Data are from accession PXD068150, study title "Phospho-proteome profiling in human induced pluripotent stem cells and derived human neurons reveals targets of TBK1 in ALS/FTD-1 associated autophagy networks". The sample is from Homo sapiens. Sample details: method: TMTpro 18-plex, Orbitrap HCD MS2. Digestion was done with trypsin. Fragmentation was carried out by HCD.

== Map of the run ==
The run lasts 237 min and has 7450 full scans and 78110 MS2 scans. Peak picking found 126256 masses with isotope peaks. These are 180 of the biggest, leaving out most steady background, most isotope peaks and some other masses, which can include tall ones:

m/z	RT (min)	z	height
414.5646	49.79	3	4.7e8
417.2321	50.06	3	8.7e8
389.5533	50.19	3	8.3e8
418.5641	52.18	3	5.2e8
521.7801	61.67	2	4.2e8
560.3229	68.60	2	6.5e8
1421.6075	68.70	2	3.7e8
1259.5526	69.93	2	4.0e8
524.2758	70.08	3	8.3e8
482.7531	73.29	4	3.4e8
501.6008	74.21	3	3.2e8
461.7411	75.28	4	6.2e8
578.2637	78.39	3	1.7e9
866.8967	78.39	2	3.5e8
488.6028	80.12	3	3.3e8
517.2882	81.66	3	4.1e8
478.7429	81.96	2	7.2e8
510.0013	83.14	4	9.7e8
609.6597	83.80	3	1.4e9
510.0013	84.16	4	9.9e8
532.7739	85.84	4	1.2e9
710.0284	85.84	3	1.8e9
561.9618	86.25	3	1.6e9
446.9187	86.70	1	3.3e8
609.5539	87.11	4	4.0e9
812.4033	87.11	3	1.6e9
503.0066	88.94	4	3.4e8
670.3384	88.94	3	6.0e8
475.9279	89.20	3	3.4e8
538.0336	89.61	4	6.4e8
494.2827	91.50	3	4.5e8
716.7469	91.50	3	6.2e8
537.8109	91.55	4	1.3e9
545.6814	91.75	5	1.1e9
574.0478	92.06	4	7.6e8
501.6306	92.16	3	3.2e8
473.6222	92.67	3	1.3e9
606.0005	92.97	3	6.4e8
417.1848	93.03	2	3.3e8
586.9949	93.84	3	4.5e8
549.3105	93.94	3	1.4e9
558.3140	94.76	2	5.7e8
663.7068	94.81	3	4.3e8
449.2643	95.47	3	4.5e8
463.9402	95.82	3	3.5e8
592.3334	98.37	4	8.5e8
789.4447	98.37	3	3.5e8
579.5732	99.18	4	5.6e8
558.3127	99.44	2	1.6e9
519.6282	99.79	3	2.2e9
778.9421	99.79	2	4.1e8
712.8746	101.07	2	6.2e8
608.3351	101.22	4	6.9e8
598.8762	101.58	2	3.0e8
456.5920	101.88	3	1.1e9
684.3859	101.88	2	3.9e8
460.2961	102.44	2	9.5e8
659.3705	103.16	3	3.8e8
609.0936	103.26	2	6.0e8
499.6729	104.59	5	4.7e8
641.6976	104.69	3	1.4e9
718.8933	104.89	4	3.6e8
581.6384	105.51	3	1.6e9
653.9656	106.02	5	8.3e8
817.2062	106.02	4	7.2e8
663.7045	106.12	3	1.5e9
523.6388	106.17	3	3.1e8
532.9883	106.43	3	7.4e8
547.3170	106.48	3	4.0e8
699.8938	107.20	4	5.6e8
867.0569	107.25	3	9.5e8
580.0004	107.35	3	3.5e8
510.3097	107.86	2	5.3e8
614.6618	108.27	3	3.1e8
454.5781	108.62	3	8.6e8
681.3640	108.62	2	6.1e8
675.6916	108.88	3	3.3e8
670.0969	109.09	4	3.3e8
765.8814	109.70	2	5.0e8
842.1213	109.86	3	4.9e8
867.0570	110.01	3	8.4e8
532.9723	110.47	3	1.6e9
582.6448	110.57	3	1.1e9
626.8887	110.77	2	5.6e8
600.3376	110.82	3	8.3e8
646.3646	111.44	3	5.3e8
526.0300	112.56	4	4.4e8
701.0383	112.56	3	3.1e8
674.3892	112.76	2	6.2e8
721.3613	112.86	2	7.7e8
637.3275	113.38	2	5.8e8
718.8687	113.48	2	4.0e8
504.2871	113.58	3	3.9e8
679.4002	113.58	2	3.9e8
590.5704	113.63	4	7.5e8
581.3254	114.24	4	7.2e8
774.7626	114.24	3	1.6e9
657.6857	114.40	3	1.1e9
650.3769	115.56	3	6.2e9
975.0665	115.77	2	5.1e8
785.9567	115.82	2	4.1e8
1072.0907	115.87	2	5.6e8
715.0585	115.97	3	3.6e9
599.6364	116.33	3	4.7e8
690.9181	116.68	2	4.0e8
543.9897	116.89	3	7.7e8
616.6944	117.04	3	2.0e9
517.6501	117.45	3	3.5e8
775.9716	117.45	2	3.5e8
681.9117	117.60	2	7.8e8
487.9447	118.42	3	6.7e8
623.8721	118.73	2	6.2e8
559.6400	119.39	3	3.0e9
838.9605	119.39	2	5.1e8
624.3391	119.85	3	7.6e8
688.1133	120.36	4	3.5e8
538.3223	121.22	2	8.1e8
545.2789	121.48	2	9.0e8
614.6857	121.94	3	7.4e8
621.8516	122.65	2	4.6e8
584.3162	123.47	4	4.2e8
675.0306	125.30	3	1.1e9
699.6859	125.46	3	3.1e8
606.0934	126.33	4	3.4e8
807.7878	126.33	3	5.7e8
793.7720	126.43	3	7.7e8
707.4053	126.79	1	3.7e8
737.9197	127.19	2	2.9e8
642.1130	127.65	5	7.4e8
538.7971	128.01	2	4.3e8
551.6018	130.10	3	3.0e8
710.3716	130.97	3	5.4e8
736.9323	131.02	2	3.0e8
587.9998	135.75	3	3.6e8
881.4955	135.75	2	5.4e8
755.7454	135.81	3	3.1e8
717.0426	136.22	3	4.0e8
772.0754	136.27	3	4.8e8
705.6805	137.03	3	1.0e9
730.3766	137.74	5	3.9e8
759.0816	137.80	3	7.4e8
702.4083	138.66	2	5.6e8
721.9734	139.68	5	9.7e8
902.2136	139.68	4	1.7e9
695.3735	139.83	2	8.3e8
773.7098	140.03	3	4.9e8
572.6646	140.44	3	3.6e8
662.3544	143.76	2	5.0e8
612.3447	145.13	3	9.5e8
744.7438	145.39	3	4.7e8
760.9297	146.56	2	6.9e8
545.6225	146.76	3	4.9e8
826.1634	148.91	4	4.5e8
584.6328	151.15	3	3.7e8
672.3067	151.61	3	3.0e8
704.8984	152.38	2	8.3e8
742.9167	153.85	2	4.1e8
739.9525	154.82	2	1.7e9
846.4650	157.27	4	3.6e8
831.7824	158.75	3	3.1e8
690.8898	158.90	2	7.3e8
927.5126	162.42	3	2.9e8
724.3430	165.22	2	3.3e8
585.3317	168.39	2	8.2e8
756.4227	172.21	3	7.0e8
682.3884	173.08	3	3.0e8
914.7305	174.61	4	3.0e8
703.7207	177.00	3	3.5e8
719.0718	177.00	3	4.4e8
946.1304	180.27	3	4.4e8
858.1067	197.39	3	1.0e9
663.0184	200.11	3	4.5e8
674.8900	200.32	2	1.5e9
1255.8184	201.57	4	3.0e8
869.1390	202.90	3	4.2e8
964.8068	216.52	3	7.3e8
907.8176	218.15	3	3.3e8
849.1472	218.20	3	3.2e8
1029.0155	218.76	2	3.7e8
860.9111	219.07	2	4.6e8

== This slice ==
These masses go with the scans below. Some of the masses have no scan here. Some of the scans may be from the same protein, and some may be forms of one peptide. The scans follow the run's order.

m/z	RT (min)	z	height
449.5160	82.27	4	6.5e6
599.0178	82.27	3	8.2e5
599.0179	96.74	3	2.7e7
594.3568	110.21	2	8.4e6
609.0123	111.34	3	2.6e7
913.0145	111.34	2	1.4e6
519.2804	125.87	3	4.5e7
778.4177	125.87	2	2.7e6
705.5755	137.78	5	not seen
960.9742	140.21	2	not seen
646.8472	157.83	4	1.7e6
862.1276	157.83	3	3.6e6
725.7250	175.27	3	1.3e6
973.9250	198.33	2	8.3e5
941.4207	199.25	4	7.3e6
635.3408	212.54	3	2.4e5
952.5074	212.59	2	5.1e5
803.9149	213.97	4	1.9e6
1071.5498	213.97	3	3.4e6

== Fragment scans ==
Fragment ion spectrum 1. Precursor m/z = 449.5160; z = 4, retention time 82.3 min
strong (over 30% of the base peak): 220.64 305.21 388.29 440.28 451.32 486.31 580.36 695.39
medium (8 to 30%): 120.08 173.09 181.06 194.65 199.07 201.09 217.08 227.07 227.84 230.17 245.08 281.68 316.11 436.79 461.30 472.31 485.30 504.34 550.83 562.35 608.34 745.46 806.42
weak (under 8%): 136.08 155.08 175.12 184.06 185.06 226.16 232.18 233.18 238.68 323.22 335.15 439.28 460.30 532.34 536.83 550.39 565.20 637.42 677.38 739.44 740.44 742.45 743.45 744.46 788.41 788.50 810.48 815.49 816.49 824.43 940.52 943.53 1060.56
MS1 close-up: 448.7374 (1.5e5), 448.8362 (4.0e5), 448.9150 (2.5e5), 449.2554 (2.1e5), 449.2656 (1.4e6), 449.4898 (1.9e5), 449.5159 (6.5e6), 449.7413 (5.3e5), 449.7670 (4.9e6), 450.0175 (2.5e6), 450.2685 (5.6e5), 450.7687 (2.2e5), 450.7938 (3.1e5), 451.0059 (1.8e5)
Labelled peaks: 451.32 is y1 +K[TMTpro] | 226.16 is y1++ | 580.36 is y2 +E | 695.39 is y3 +D | 824.43 is y4 +E | 486.31 is b3++ +[TMTpro]-YK[TMTpro]A | 550.83 is b4++ +E | 608.34 is b5++ +D | 562.35 is y2-H2O | 281.68 is y2-H2O++ | 677.38 is y3-H2O | 806.42 is y4-H2O | 440.28 is a1 | 173.09 is internal AE-CO | 201.09 is internal AE | 217.08 is internal ED-CO | 227.07 is internal ED-H2O | 245.08 is internal ED | 316.11 is internal AED | 504.34 is internal K[TMTpro]A | 136.08 is Y immonium | 305.21 is whole tag
Leading candidate: [TMTpro]-YK[TMTpro]AEDEK[TMTpro] [0.98]

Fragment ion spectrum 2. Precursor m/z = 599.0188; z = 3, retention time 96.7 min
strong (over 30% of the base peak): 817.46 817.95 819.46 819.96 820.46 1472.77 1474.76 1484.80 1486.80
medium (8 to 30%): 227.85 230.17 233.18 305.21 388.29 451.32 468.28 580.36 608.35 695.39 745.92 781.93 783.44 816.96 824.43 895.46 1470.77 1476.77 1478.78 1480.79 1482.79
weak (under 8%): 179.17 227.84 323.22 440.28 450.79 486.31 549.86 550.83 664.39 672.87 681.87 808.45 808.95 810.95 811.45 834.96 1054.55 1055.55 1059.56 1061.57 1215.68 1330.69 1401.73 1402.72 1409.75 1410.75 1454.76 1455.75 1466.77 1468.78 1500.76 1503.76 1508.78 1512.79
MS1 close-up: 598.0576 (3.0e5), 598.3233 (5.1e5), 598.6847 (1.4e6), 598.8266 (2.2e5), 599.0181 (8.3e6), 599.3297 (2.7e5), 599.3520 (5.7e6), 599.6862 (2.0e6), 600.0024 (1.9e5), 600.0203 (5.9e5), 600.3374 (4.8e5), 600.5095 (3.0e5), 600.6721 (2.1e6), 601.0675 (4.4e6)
The same neutral mass as scan 1, at another charge, but 14 min later. Shared peaks include scan 1's b3++, b4++, b5++, y1, y2, y3 and y4.
Labelled peaks: 451.32 is y1 +K[TMTpro] | 580.36 is y2 +E | 695.39 is y3 +D | 824.43 is y4 +E | 895.46 is y5 +A | 664.39 is y6++ +K[TMTpro] | 468.28 is b1 +[TMTpro]-Y | 450.79 is b2++ +K[TMTpro] | 486.31 is b3++ +A | 550.83 is b4++ +E | 1215.68 is b5 +D | 608.35 is b5++ | 672.87 is b6++ +E | 440.28 is a1 | 305.21 is whole tag
Leading candidate: [TMTpro]-YK[TMTpro]AEDEK[TMTpro] [0.90]

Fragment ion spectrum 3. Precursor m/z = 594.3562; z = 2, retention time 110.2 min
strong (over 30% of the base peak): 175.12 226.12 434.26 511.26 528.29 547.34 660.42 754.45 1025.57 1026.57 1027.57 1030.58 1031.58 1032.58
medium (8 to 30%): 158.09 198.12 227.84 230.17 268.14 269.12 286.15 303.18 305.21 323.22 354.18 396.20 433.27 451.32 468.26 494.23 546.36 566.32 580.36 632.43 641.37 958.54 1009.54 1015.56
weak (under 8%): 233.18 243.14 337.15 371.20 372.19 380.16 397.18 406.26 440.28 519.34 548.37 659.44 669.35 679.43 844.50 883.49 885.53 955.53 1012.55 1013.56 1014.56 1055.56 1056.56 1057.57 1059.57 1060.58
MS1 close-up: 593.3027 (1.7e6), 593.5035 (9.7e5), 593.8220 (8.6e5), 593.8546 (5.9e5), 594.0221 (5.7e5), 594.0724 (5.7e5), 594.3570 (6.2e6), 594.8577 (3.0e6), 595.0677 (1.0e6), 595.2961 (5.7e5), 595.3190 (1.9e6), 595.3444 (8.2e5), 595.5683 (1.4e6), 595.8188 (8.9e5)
Labelled peaks: 175.12 is y1 +R | 303.18 is y2 +Q | 528.29 is y4 +PQ | 641.37 is y5 +I | 754.45 is y6 +L | 434.26 is b1 +[TMTpro]-E | 547.34 is b2 +L | 660.42 is b3 +I | 885.53 is b5 +PQ | 158.09 is y1-NH3 | 286.15 is y2-NH3 | 511.26 is y4-NH3 | 406.26 is a1 | 519.34 is a2 | 632.43 is a3 | 354.18 is internal PQQ | 305.21 is whole tag
Leading candidate: [TMTpro]-ELIPQQR [0.99]

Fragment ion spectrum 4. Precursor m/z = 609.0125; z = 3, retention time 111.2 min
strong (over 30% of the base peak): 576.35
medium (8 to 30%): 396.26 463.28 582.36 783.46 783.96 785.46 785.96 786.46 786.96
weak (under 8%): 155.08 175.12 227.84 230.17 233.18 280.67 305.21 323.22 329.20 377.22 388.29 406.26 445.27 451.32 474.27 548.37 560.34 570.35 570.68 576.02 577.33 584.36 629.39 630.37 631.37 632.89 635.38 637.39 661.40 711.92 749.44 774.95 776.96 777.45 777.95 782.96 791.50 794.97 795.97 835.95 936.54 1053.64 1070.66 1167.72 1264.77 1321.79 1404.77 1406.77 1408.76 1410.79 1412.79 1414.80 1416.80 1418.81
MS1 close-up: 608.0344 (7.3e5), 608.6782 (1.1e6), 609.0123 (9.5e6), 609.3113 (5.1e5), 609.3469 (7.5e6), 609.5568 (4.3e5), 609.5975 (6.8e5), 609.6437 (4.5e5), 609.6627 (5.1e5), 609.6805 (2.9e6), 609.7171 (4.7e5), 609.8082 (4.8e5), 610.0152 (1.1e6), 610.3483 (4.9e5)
Labelled peaks: 175.12 is y1 +R | 791.50 is y4 +PSK[TMTpro] | 396.26 is y4++ | 406.26 is b1 +[TMTpro]-T | 463.28 is b2 +G | 560.34 is b3 +P | 1070.66 is y7-H3PO4 | 1167.72 is y8-H3PO4 | 584.36 is y8-H3PO4++ | 1264.77 is y9-H3PO4 | 632.89 is y9-H3PO4++ | 1321.79 is y10-H3PO4 | 661.40 is y10-H3PO4++ | 445.27 is b2-H2O | 936.54 is b7-H3PO4 | 576.35 is p-H3PO4+++ | 155.08 is internal GP | 305.21 is whole tag
Leading candidate: [TMTpro]-TGPPPIS[Phospho]PSK[TMTpro]R [0.99]

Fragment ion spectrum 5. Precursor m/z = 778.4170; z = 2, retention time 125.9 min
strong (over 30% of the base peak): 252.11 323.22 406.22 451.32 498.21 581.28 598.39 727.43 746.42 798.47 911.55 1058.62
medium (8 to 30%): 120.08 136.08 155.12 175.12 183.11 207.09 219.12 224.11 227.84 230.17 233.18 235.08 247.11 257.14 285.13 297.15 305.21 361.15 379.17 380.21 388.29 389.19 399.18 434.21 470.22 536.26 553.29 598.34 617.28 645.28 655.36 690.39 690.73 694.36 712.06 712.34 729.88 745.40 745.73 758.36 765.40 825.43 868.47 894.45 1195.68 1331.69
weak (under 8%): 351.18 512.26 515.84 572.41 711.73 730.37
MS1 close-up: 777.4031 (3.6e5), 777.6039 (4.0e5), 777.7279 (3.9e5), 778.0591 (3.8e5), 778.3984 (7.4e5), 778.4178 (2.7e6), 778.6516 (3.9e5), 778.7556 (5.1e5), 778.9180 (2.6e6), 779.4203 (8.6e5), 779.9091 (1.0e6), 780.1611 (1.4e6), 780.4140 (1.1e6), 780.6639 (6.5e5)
Labelled peaks: 451.32 is y1 +K[TMTpro] | 598.39 is y2 +F | 727.43 is y3 +E | 798.47 is y4 +A | 911.55 is y5 +I | 1058.62 is y6 +F | 1195.68 is y7 +H | 598.34 is y7++ | 655.36 is y8++ +N | 247.11 is b2 +M[Oxidation]V | 361.15 is b3 +N | 498.21 is b4 +H | 645.28 is b5 +F | 758.36 is b6 +I | 183.11 is b2-CH4SO | 297.15 is b3-CH4SO | 434.21 is b4-CH4SO | 581.28 is b5-CH4SO | 694.36 is b6-CH4SO | 765.40 is b7-CH4SO | 894.45 is b8-CH4SO | 219.12 is a2 | 470.22 is a4 | 617.28 is a5 | 730.37 is a6 | 746.42 is p-CH4SO++ | 224.11 is internal NH-CO | 252.11 is internal NH | 257.14 is internal HF-CO | 285.13 is internal HF | 351.18 is internal VNH | 399.18 is internal NHF | 512.26 is internal NHFI | 120.08 is F immonium | 305.21 is whole tag
Leading candidate: M[Oxidation]VNHFIAEFK[TMTpro] [0.99]

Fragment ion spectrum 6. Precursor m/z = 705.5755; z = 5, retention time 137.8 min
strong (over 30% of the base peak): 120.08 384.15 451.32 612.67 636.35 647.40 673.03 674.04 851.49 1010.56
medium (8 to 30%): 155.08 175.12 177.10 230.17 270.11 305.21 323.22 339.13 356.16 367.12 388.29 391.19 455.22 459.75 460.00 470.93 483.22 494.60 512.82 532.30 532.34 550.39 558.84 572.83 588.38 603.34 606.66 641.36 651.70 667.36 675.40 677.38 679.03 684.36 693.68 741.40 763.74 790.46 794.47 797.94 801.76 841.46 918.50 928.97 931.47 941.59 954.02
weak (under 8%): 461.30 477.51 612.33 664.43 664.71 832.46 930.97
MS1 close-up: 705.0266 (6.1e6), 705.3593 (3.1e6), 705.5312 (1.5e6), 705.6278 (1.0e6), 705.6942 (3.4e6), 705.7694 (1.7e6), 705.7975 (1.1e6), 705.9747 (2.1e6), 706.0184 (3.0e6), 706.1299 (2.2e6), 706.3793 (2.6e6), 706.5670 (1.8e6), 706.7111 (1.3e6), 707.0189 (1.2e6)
Labelled peaks: -
Leading candidate: no confident match

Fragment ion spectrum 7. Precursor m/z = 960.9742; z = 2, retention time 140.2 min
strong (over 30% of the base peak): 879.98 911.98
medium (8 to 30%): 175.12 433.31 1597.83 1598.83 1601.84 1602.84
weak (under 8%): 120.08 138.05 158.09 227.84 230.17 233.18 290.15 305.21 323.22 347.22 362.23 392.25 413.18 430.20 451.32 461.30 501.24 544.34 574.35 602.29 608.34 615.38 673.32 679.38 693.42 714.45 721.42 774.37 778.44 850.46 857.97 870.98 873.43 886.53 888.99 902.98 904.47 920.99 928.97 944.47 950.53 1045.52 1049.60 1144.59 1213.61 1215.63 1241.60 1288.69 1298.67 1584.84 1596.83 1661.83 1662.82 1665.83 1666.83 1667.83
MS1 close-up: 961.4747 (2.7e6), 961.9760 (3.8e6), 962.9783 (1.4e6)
Labelled peaks: 175.12 is y1 +R | 290.15 is y2 +D | 362.23 is b1 +[TMTpro]-G | 461.30 is b2 +V | 608.34 is b3 +M[Oxidation] | 679.38 is b4 +A | 778.44 is b5 +V | 950.53 is b7 +TA | 1049.60 is b8 +V | 158.09 is y1-NH3 | 430.20 is y4-H3PO4 | 501.24 is y5-H3PO4 | 602.29 is y6-H3PO4 | 673.32 is y7-H3PO4 | 774.37 is y8-H3PO4 | 873.43 is y9-H3PO4 | 944.47 is y10-H3PO4 | 1045.52 is y11-H3PO4 | 1144.59 is y12-H3PO4 | 1215.63 is y13-H3PO4 | 544.34 is b3-CH4SO | 615.38 is b4-CH4SO | 714.45 is b5-CH4SO | 886.53 is b7-CH4SO | 433.31 is a2 | 911.98 is p-H3PO4++ | 928.97 is p-CH4SO++ | 305.21 is whole tag
Leading candidate: [TMTpro]-GVM[Oxidation]AVTAVTATAAS[Phospho]DR [0.98]

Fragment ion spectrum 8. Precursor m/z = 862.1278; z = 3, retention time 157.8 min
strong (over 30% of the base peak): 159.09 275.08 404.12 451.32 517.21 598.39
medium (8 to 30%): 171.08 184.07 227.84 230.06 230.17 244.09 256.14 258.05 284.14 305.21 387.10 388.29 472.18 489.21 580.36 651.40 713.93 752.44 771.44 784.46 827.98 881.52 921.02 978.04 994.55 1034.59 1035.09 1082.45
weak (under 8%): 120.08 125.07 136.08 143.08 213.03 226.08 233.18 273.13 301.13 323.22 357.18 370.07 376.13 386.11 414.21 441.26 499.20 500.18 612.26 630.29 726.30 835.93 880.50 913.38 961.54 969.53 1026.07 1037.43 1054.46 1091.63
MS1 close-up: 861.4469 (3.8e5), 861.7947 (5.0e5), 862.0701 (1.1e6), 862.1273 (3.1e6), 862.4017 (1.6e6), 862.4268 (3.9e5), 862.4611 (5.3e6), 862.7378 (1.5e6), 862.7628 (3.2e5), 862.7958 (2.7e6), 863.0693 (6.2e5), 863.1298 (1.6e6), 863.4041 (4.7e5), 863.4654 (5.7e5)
Labelled peaks: 451.32 is y1 +K[TMTpro] | 580.36 is y2 +E | 651.40 is y3 +A | 752.44 is y4 +T | 880.50 is y5 +Q | 994.55 is y6 +N | 713.93 is y7++ +K[TMTpro] | 771.44 is y8++ +D | 827.98 is y9++ +L | 921.02 is y10++ +W | 978.04 is y11++ +N | 1034.59 is y12++ +I | 275.08 is b2 +C[Carbamidomethyl]N | 404.12 is b3 +E | 517.21 is b4 +I | 630.29 is b5 +I | 969.53 is y11-NH3++ | 1026.07 is y12-NH3++ | 258.05 is b2-NH3 | 386.11 is b3-H2O | 387.10 is b3-NH3 | 499.20 is b4-H2O | 500.18 is b4-NH3 | 913.38 is b7-NH3 | 376.13 is a3 | 489.21 is a4 | 226.08 is internal NE-H2O | 244.09 is internal NE | 273.13 is internal NW-CO | 301.13 is internal NW | 357.18 is internal NEI | 414.21 is internal INW | 159.09 is W immonium | 305.21 is whole tag | 1035.09 is y12++ isotope
Leading candidate: C[Carbamidomethyl]NEIINWLDK[TMTpro]NQTAEK[TMTpro] [0.99]

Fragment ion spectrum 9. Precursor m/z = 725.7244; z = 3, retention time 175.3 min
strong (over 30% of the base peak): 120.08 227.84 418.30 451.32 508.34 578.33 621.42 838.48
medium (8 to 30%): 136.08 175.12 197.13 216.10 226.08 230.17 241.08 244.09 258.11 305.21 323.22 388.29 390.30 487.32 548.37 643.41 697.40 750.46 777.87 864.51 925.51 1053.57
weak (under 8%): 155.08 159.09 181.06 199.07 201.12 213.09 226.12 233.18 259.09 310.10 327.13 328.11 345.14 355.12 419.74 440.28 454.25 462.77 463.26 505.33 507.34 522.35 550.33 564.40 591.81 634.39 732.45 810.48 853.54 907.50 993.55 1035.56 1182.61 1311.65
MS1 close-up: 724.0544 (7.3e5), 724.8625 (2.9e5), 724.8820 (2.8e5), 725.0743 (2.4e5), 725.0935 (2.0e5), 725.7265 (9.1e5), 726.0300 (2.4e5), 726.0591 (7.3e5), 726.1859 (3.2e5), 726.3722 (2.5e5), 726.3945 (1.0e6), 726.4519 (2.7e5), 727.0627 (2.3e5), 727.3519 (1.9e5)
Labelled peaks: 451.32 is y1 +K[TMTpro] | 508.34 is y2 +G | 621.42 is y3 +L | 750.46 is y4 +E | 864.51 is y5 +N | 993.55 is y6 +E | 418.30 is b1 +[TMTpro]-I | 578.33 is b2 +C[Carbamidomethyl] | 838.48 is b4 +FL | 925.51 is b5 +S | 1053.57 is b6 +Q | 1182.61 is b7 +E | 1311.65 is b8 +E | 732.45 is y4-H2O | 907.50 is b5-H2O | 1035.56 is b6-H2O | 390.30 is a1 | 550.33 is a2 | 697.40 is a3 | 810.48 is a4 | 201.12 is internal LS | 216.10 is internal SQ | 226.08 is internal EN-H2O | 241.08 is internal EE-H2O | 244.09 is internal EN | 258.11 is internal QE | 259.09 is internal EE | 327.13 is internal SQE-H2O | 345.14 is internal SQE | 120.08 is F immonium | 305.21 is whole tag
Leading candidate: [TMTpro]-IC[Carbamidomethyl]FLSQEENELGK[TMTpro] [0.99]

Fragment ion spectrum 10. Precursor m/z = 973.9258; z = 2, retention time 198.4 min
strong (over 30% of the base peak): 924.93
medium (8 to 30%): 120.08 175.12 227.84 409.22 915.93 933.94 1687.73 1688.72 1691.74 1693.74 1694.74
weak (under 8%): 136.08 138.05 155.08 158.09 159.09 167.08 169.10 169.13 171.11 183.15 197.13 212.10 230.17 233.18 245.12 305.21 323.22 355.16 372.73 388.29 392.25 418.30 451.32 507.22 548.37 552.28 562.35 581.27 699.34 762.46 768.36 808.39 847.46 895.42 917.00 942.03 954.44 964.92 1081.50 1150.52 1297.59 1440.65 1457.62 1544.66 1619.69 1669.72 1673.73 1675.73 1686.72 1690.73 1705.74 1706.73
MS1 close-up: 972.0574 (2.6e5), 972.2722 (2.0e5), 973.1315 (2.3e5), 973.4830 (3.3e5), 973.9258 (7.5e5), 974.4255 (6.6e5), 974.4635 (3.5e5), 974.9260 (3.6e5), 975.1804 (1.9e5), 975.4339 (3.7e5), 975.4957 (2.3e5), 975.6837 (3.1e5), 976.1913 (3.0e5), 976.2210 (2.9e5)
Labelled peaks: 175.12 is y1 +R | 409.22 is y3 +FS | 581.27 is y5 +GD | 808.39 is y8 +GGL | 895.42 is y9 +S | 1081.50 is y10 +W | 392.25 is b1 +[TMTpro]-S | 552.28 is b2 +C[Carbamidomethyl] | 699.34 is b3 +F | 158.09 is y1-NH3 | 245.12 is y2-NH3 | 507.22 is y4-NH3 | 1150.52 is y11-H3PO4 | 1297.59 is y12-H3PO4 | 1457.62 is y13-H3PO4 | 768.36 is b4-H3PO4 | 954.44 is b5-H3PO4 | 1440.65 is b11-H3PO4 | 924.93 is p-H3PO4++ | 964.92 is p-H2O++ | 171.11 is internal GL | 120.08 is F immonium | 159.09 is W immonium | 305.21 is whole tag
Leading candidate: [TMTpro]-SC[Carbamidomethyl]FS[Phospho]WSGGLGDFSR [0.99]

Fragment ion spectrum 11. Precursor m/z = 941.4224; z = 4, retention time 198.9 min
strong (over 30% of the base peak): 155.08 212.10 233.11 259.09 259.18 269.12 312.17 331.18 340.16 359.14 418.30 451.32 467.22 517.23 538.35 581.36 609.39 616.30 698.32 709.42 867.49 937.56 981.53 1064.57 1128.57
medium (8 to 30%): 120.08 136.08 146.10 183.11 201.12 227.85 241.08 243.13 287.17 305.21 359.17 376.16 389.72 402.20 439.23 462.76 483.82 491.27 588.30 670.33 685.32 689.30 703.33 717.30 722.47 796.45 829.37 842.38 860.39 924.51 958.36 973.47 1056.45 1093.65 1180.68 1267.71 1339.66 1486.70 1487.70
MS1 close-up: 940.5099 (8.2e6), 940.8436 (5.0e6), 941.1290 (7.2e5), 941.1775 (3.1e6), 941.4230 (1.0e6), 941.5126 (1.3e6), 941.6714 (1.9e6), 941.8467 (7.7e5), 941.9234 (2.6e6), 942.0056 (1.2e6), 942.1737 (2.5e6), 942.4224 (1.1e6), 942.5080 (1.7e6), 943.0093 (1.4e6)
Labelled peaks: 233.11 is y2 +VD | 418.30 is b1 +[TMTpro]-L | 581.36 is b2 +Y | 709.42 is b3 +Q | 796.45 is b4 +S | 867.49 is b5 +A | 924.51 is b6 +G | 981.53 is b7 +G | 1128.57 is b8 +M[Oxidation] | 1339.66 is b11 +PGG | 1486.70 is b12 +M[Oxidation] | 1064.57 is b8-CH4SO | 212.10 is internal PGG | 269.12 is internal PGGG | 340.16 is internal PGGGA | 359.14 is internal GGM[Oxidation]P | 359.17 is internal PGGF | 120.08 is F immonium | 136.08 is Y immonium | 305.21 is whole tag | 1487.70 is b12 isotope
Leading candidate: [TMTpro]-LYQSAGGM[Oxidation]PGGM[Oxidation]PGGFPGGGAPPS[Phospho]GGASSGPTIEEVD [0.35]; alternatively [TMTpro]-LYQSAGGM[Oxidation]PGGM[Oxidation]PGGFPGGGAPPSGGAS[Phospho]SGPTIEEVD [0.25]; alternatively [TMTpro]-LYQSAGGM[Oxidation]PGGM[Oxidation]PGGFPGGGAPPSGGASS[Phospho]GPTIEEVD [0.20]; alternatively [TMTpro]-LYQSAGGM[Oxidation]PGGM[Oxidation]PGGFPGGGAPPSGGASSGPT[Phospho]IEEVD [0.10]
These differ only in where the modification sits.

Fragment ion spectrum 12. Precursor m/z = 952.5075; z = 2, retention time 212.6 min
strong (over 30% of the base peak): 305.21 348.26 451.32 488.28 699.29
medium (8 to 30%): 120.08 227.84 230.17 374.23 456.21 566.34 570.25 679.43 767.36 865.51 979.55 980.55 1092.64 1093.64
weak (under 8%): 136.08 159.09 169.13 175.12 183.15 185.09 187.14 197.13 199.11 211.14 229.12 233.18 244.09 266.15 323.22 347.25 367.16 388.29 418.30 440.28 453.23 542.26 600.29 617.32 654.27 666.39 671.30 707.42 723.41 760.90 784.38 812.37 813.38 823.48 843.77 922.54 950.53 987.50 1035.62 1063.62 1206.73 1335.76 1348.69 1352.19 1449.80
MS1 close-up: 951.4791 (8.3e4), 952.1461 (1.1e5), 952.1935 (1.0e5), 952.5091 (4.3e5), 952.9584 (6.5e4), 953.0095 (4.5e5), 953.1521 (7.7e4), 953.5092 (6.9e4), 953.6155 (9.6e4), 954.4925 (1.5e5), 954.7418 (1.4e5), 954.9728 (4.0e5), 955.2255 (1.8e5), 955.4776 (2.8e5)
Labelled peaks: 451.32 is y1 +K[TMTpro] | 566.34 is y2 +D | 679.43 is y3 +L | 865.51 is y4 +W | 979.55 is y5 +N | 1092.64 is y6 +I | 456.21 is b1 +[TMTpro]-C[Trioxidation] | 570.25 is b2 +N | 699.29 is b3 +E | 812.37 is b4 +I | 542.26 is a2 | 671.30 is a3 | 784.38 is a4 | 159.09 is W immonium | 305.21 is whole tag | 813.38 is b4 isotope | 980.55 is y5 isotope
Leading candidate: [TMTpro]-C[Trioxidation]NEIINWLDK[TMTpro] [0.90]

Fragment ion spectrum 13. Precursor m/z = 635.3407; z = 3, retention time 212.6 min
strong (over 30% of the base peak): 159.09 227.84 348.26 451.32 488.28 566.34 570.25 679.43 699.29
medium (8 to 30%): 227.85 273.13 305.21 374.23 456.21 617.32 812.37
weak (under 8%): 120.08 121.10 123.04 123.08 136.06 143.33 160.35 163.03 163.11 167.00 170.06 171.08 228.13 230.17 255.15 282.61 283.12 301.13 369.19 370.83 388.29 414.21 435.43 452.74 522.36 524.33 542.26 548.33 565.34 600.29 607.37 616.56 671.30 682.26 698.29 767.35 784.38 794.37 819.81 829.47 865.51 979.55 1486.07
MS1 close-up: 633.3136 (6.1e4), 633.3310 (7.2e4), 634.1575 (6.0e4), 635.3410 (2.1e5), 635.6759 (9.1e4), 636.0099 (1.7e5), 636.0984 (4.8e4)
The same neutral mass as scan 12, at another charge and at about the same time. Recurring here: scan 12's b2, b3, b4, y1, y2, y3, y4 and y5.
Labelled peaks: 451.32 is y1 +K[TMTpro] | 566.34 is y2 +D | 679.43 is y3 +L | 865.51 is y4 +W | 979.55 is y5 +N | 456.21 is b1 +[TMTpro]-C[Trioxidation] | 570.25 is b2 +N | 699.29 is b3 +E | 812.37 is b4 +I | 548.33 is y2-H2O | 682.26 is b3-NH3 | 794.37 is b4-H2O | 542.26 is a2 | 671.30 is a3 | 784.38 is a4 | 228.13 is internal IN | 273.13 is internal NW-CO | 301.13 is internal NW | 414.21 is internal INW | 159.09 is W immonium | 305.21 is whole tag
Leading candidate: [TMTpro]-C[Trioxidation]NEIINWLDK[TMTpro] [0.90]

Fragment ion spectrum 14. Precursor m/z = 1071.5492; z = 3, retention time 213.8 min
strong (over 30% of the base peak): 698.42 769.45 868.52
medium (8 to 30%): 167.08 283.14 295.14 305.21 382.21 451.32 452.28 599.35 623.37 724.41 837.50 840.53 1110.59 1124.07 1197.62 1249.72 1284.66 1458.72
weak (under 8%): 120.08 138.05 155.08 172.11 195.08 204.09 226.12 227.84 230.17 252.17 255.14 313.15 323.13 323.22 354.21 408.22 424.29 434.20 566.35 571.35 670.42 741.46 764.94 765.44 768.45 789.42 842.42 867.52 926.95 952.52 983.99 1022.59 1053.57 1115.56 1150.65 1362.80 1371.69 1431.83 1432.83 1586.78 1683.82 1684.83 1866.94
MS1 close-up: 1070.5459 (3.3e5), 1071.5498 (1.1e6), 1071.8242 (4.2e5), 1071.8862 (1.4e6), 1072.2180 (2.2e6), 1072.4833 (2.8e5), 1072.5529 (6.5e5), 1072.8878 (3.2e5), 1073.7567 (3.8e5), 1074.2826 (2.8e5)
Labelled peaks: 451.32 is y1 +K[TMTpro] | 566.35 is y2 +D | 623.37 is y3 +G | 724.41 is y4 +T | 837.50 is y5 +L | 952.52 is y6 +D | 1053.57 is y7 +T | 1110.59 is y8 +G | 1197.62 is y9 +S | 1284.66 is y10 +S | 1371.69 is y11 +S | 1458.72 is y12 +S | 1586.78 is y13 +Q | 1683.82 is y14 +P | 842.42 is y14++ | 452.28 is b1 +[TMTpro]-F | 599.35 is b2 +F | 698.42 is b3 +V | 769.45 is b4 +A | 868.52 is b5 +V | 1022.59 is b7 +PG | 1150.65 is b8 +Q | 1249.72 is b9 +V | 1362.80 is b10 +I | 1124.07 is y20-H3PO4++ | 1431.83 is b11-H3PO4 | 424.29 is a1 | 571.35 is a2 | 670.42 is a3 | 741.46 is a4 | 840.53 is a5 | 155.08 is internal PG | 226.12 is internal PQ | 283.14 is internal PGQ | 295.14 is internal PQS-H2O | 313.15 is internal PQS | 382.21 is internal VPGQ | 120.08 is F immonium | 305.21 is whole tag | 1432.83 is b11-H3PO4 isotope | 1684.83 is y14 isotope
Leading candidate: [TMTpro]-FFVAVPGQVIS[Phospho]PQSSSSGTDLTGDK[TMTpro] [0.99]

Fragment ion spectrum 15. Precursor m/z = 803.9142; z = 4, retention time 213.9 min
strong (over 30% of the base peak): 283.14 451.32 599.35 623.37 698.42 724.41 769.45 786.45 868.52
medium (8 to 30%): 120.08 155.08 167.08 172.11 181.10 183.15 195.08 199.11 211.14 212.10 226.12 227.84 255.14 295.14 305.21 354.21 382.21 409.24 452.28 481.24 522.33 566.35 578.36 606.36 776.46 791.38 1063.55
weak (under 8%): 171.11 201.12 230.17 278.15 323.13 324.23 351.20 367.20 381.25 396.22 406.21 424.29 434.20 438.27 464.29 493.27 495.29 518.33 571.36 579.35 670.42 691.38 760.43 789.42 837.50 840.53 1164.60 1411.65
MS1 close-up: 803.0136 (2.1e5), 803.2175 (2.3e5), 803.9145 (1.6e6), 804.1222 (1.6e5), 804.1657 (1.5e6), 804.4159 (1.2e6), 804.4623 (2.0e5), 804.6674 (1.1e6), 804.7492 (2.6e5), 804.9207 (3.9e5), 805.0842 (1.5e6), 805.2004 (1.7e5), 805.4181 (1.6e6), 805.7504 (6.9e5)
The same neutral mass as scan 14, at another charge and at about the same time. Shared peaks include scan 14's b3, b4, b5, y1, y2, y3, y4 and y5.
Labelled peaks: 451.32 is y1 +K[TMTpro] | 566.35 is y2 +D | 623.37 is y3 +G | 724.41 is y4 +T | 837.50 is y5 +L | 452.28 is b1 +[TMTpro]-F | 599.35 is b2 +F | 698.42 is b3 +V | 769.45 is b4 +A | 868.52 is b5 +V | 424.29 is a1 | 571.36 is a2 | 670.42 is a3 | 840.53 is a5 | 155.08 is internal PG | 171.11 is internal VA | 226.12 is internal PQ | 283.14 is internal PGQ | 382.21 is internal VPGQ | 495.29 is internal PGQVI | 120.08 is F immonium | 305.21 is whole tag
Leading candidate: [TMTpro]-FFVAVPGQVIS[Phospho]PQSSSSGTDLTGDK[TMTpro] [0.55]; alternatively [TMTpro]-FFVAVPGQVISPQS[Phospho]SSSGTDLTGDK[TMTpro] [0.10]; alternatively [TMTpro]-FFVAVPGQVISPQSS[Phospho]SSGTDLTGDK[TMTpro] [0.10]; alternatively [TMTpro]-FFVAVPGQVISPQSSS[Phospho]SGTDLTGDK[TMTpro] [0.05]; alternatively something unlisted [0.20]
These differ only in where the modification sits.

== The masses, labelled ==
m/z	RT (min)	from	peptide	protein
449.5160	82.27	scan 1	[TMTpro]-YK[TMTpro]AEDEK[TMTpro]	HSPA8
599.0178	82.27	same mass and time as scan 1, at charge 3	[TMTpro]-YK[TMTpro]AEDEK[TMTpro]	HSPA8
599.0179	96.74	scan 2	[TMTpro]-YK[TMTpro]AEDEK[TMTpro]	HSPA8
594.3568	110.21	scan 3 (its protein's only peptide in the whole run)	[TMTpro]-ELIPQQR	RBIS (rests on one peptide)
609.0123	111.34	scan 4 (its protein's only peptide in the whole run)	[TMTpro]-TGPPPIS[Phospho]PSK[TMTpro]R	VGLL4 (rests on one peptide)
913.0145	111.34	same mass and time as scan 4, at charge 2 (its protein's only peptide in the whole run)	[TMTpro]-TGPPPIS[Phospho]PSK[TMTpro]R	VGLL4 (rests on one peptide)
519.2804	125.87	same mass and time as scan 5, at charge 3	M[Oxidation]VNHFIAEFK[TMTpro]	HSPA8
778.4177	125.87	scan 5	M[Oxidation]VNHFIAEFK[TMTpro]	HSPA8
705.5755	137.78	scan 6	not assigned	-
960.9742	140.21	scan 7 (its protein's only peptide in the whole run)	[TMTpro]-GVM[Oxidation]AVTAVTATAAS[Phospho]DR	HDGFL2 (rests on one peptide)
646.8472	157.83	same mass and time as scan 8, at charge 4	C[Carbamidomethyl]NEIINWLDK[TMTpro]NQTAEK[TMTpro]	HSPA8
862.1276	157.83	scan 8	C[Carbamidomethyl]NEIINWLDK[TMTpro]NQTAEK[TMTpro]	HSPA8
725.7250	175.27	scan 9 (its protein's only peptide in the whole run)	[TMTpro]-IC[Carbamidomethyl]FLSQEENELGK[TMTpro]	ICA1 (rests on one peptide)
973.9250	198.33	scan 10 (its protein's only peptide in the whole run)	[TMTpro]-SC[Carbamidomethyl]FS[Phospho]WSGGLGDFSR	EXO1 (rests on one peptide)
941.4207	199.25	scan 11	[TMTpro]-LYQSAGGM[Oxidation]PGGM[Oxidation]PGGFPGGGAPPS[Phospho]GGASSGPTIEEVD (site uncertain)	HSPA8
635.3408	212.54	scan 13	[TMTpro]-C[Trioxidation]NEIINWLDK[TMTpro]	HSPA8
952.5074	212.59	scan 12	[TMTpro]-C[Trioxidation]NEIINWLDK[TMTpro]	HSPA8
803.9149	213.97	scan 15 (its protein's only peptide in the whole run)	[TMTpro]-FFVAVPGQVIS[Phospho]PQSSSSGTDLTGDK[TMTpro] (uncertain)	SPAG9, if the peptide is right (rests on one peptide)
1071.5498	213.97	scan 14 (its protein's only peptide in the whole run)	[TMTpro]-FFVAVPGQVIS[Phospho]PQSSSSGTDLTGDK[TMTpro]	SPAG9 (rests on one peptide)

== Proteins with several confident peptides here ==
- Scans 1, 2, 5, 8, 11, 12 and 13: 5 peptides of Heat shock cognate 71 kDa protein (HSPA8, P11142). These scans cover residues 237-246, 525-531, 574-589 and 610-646 of its 646 residues.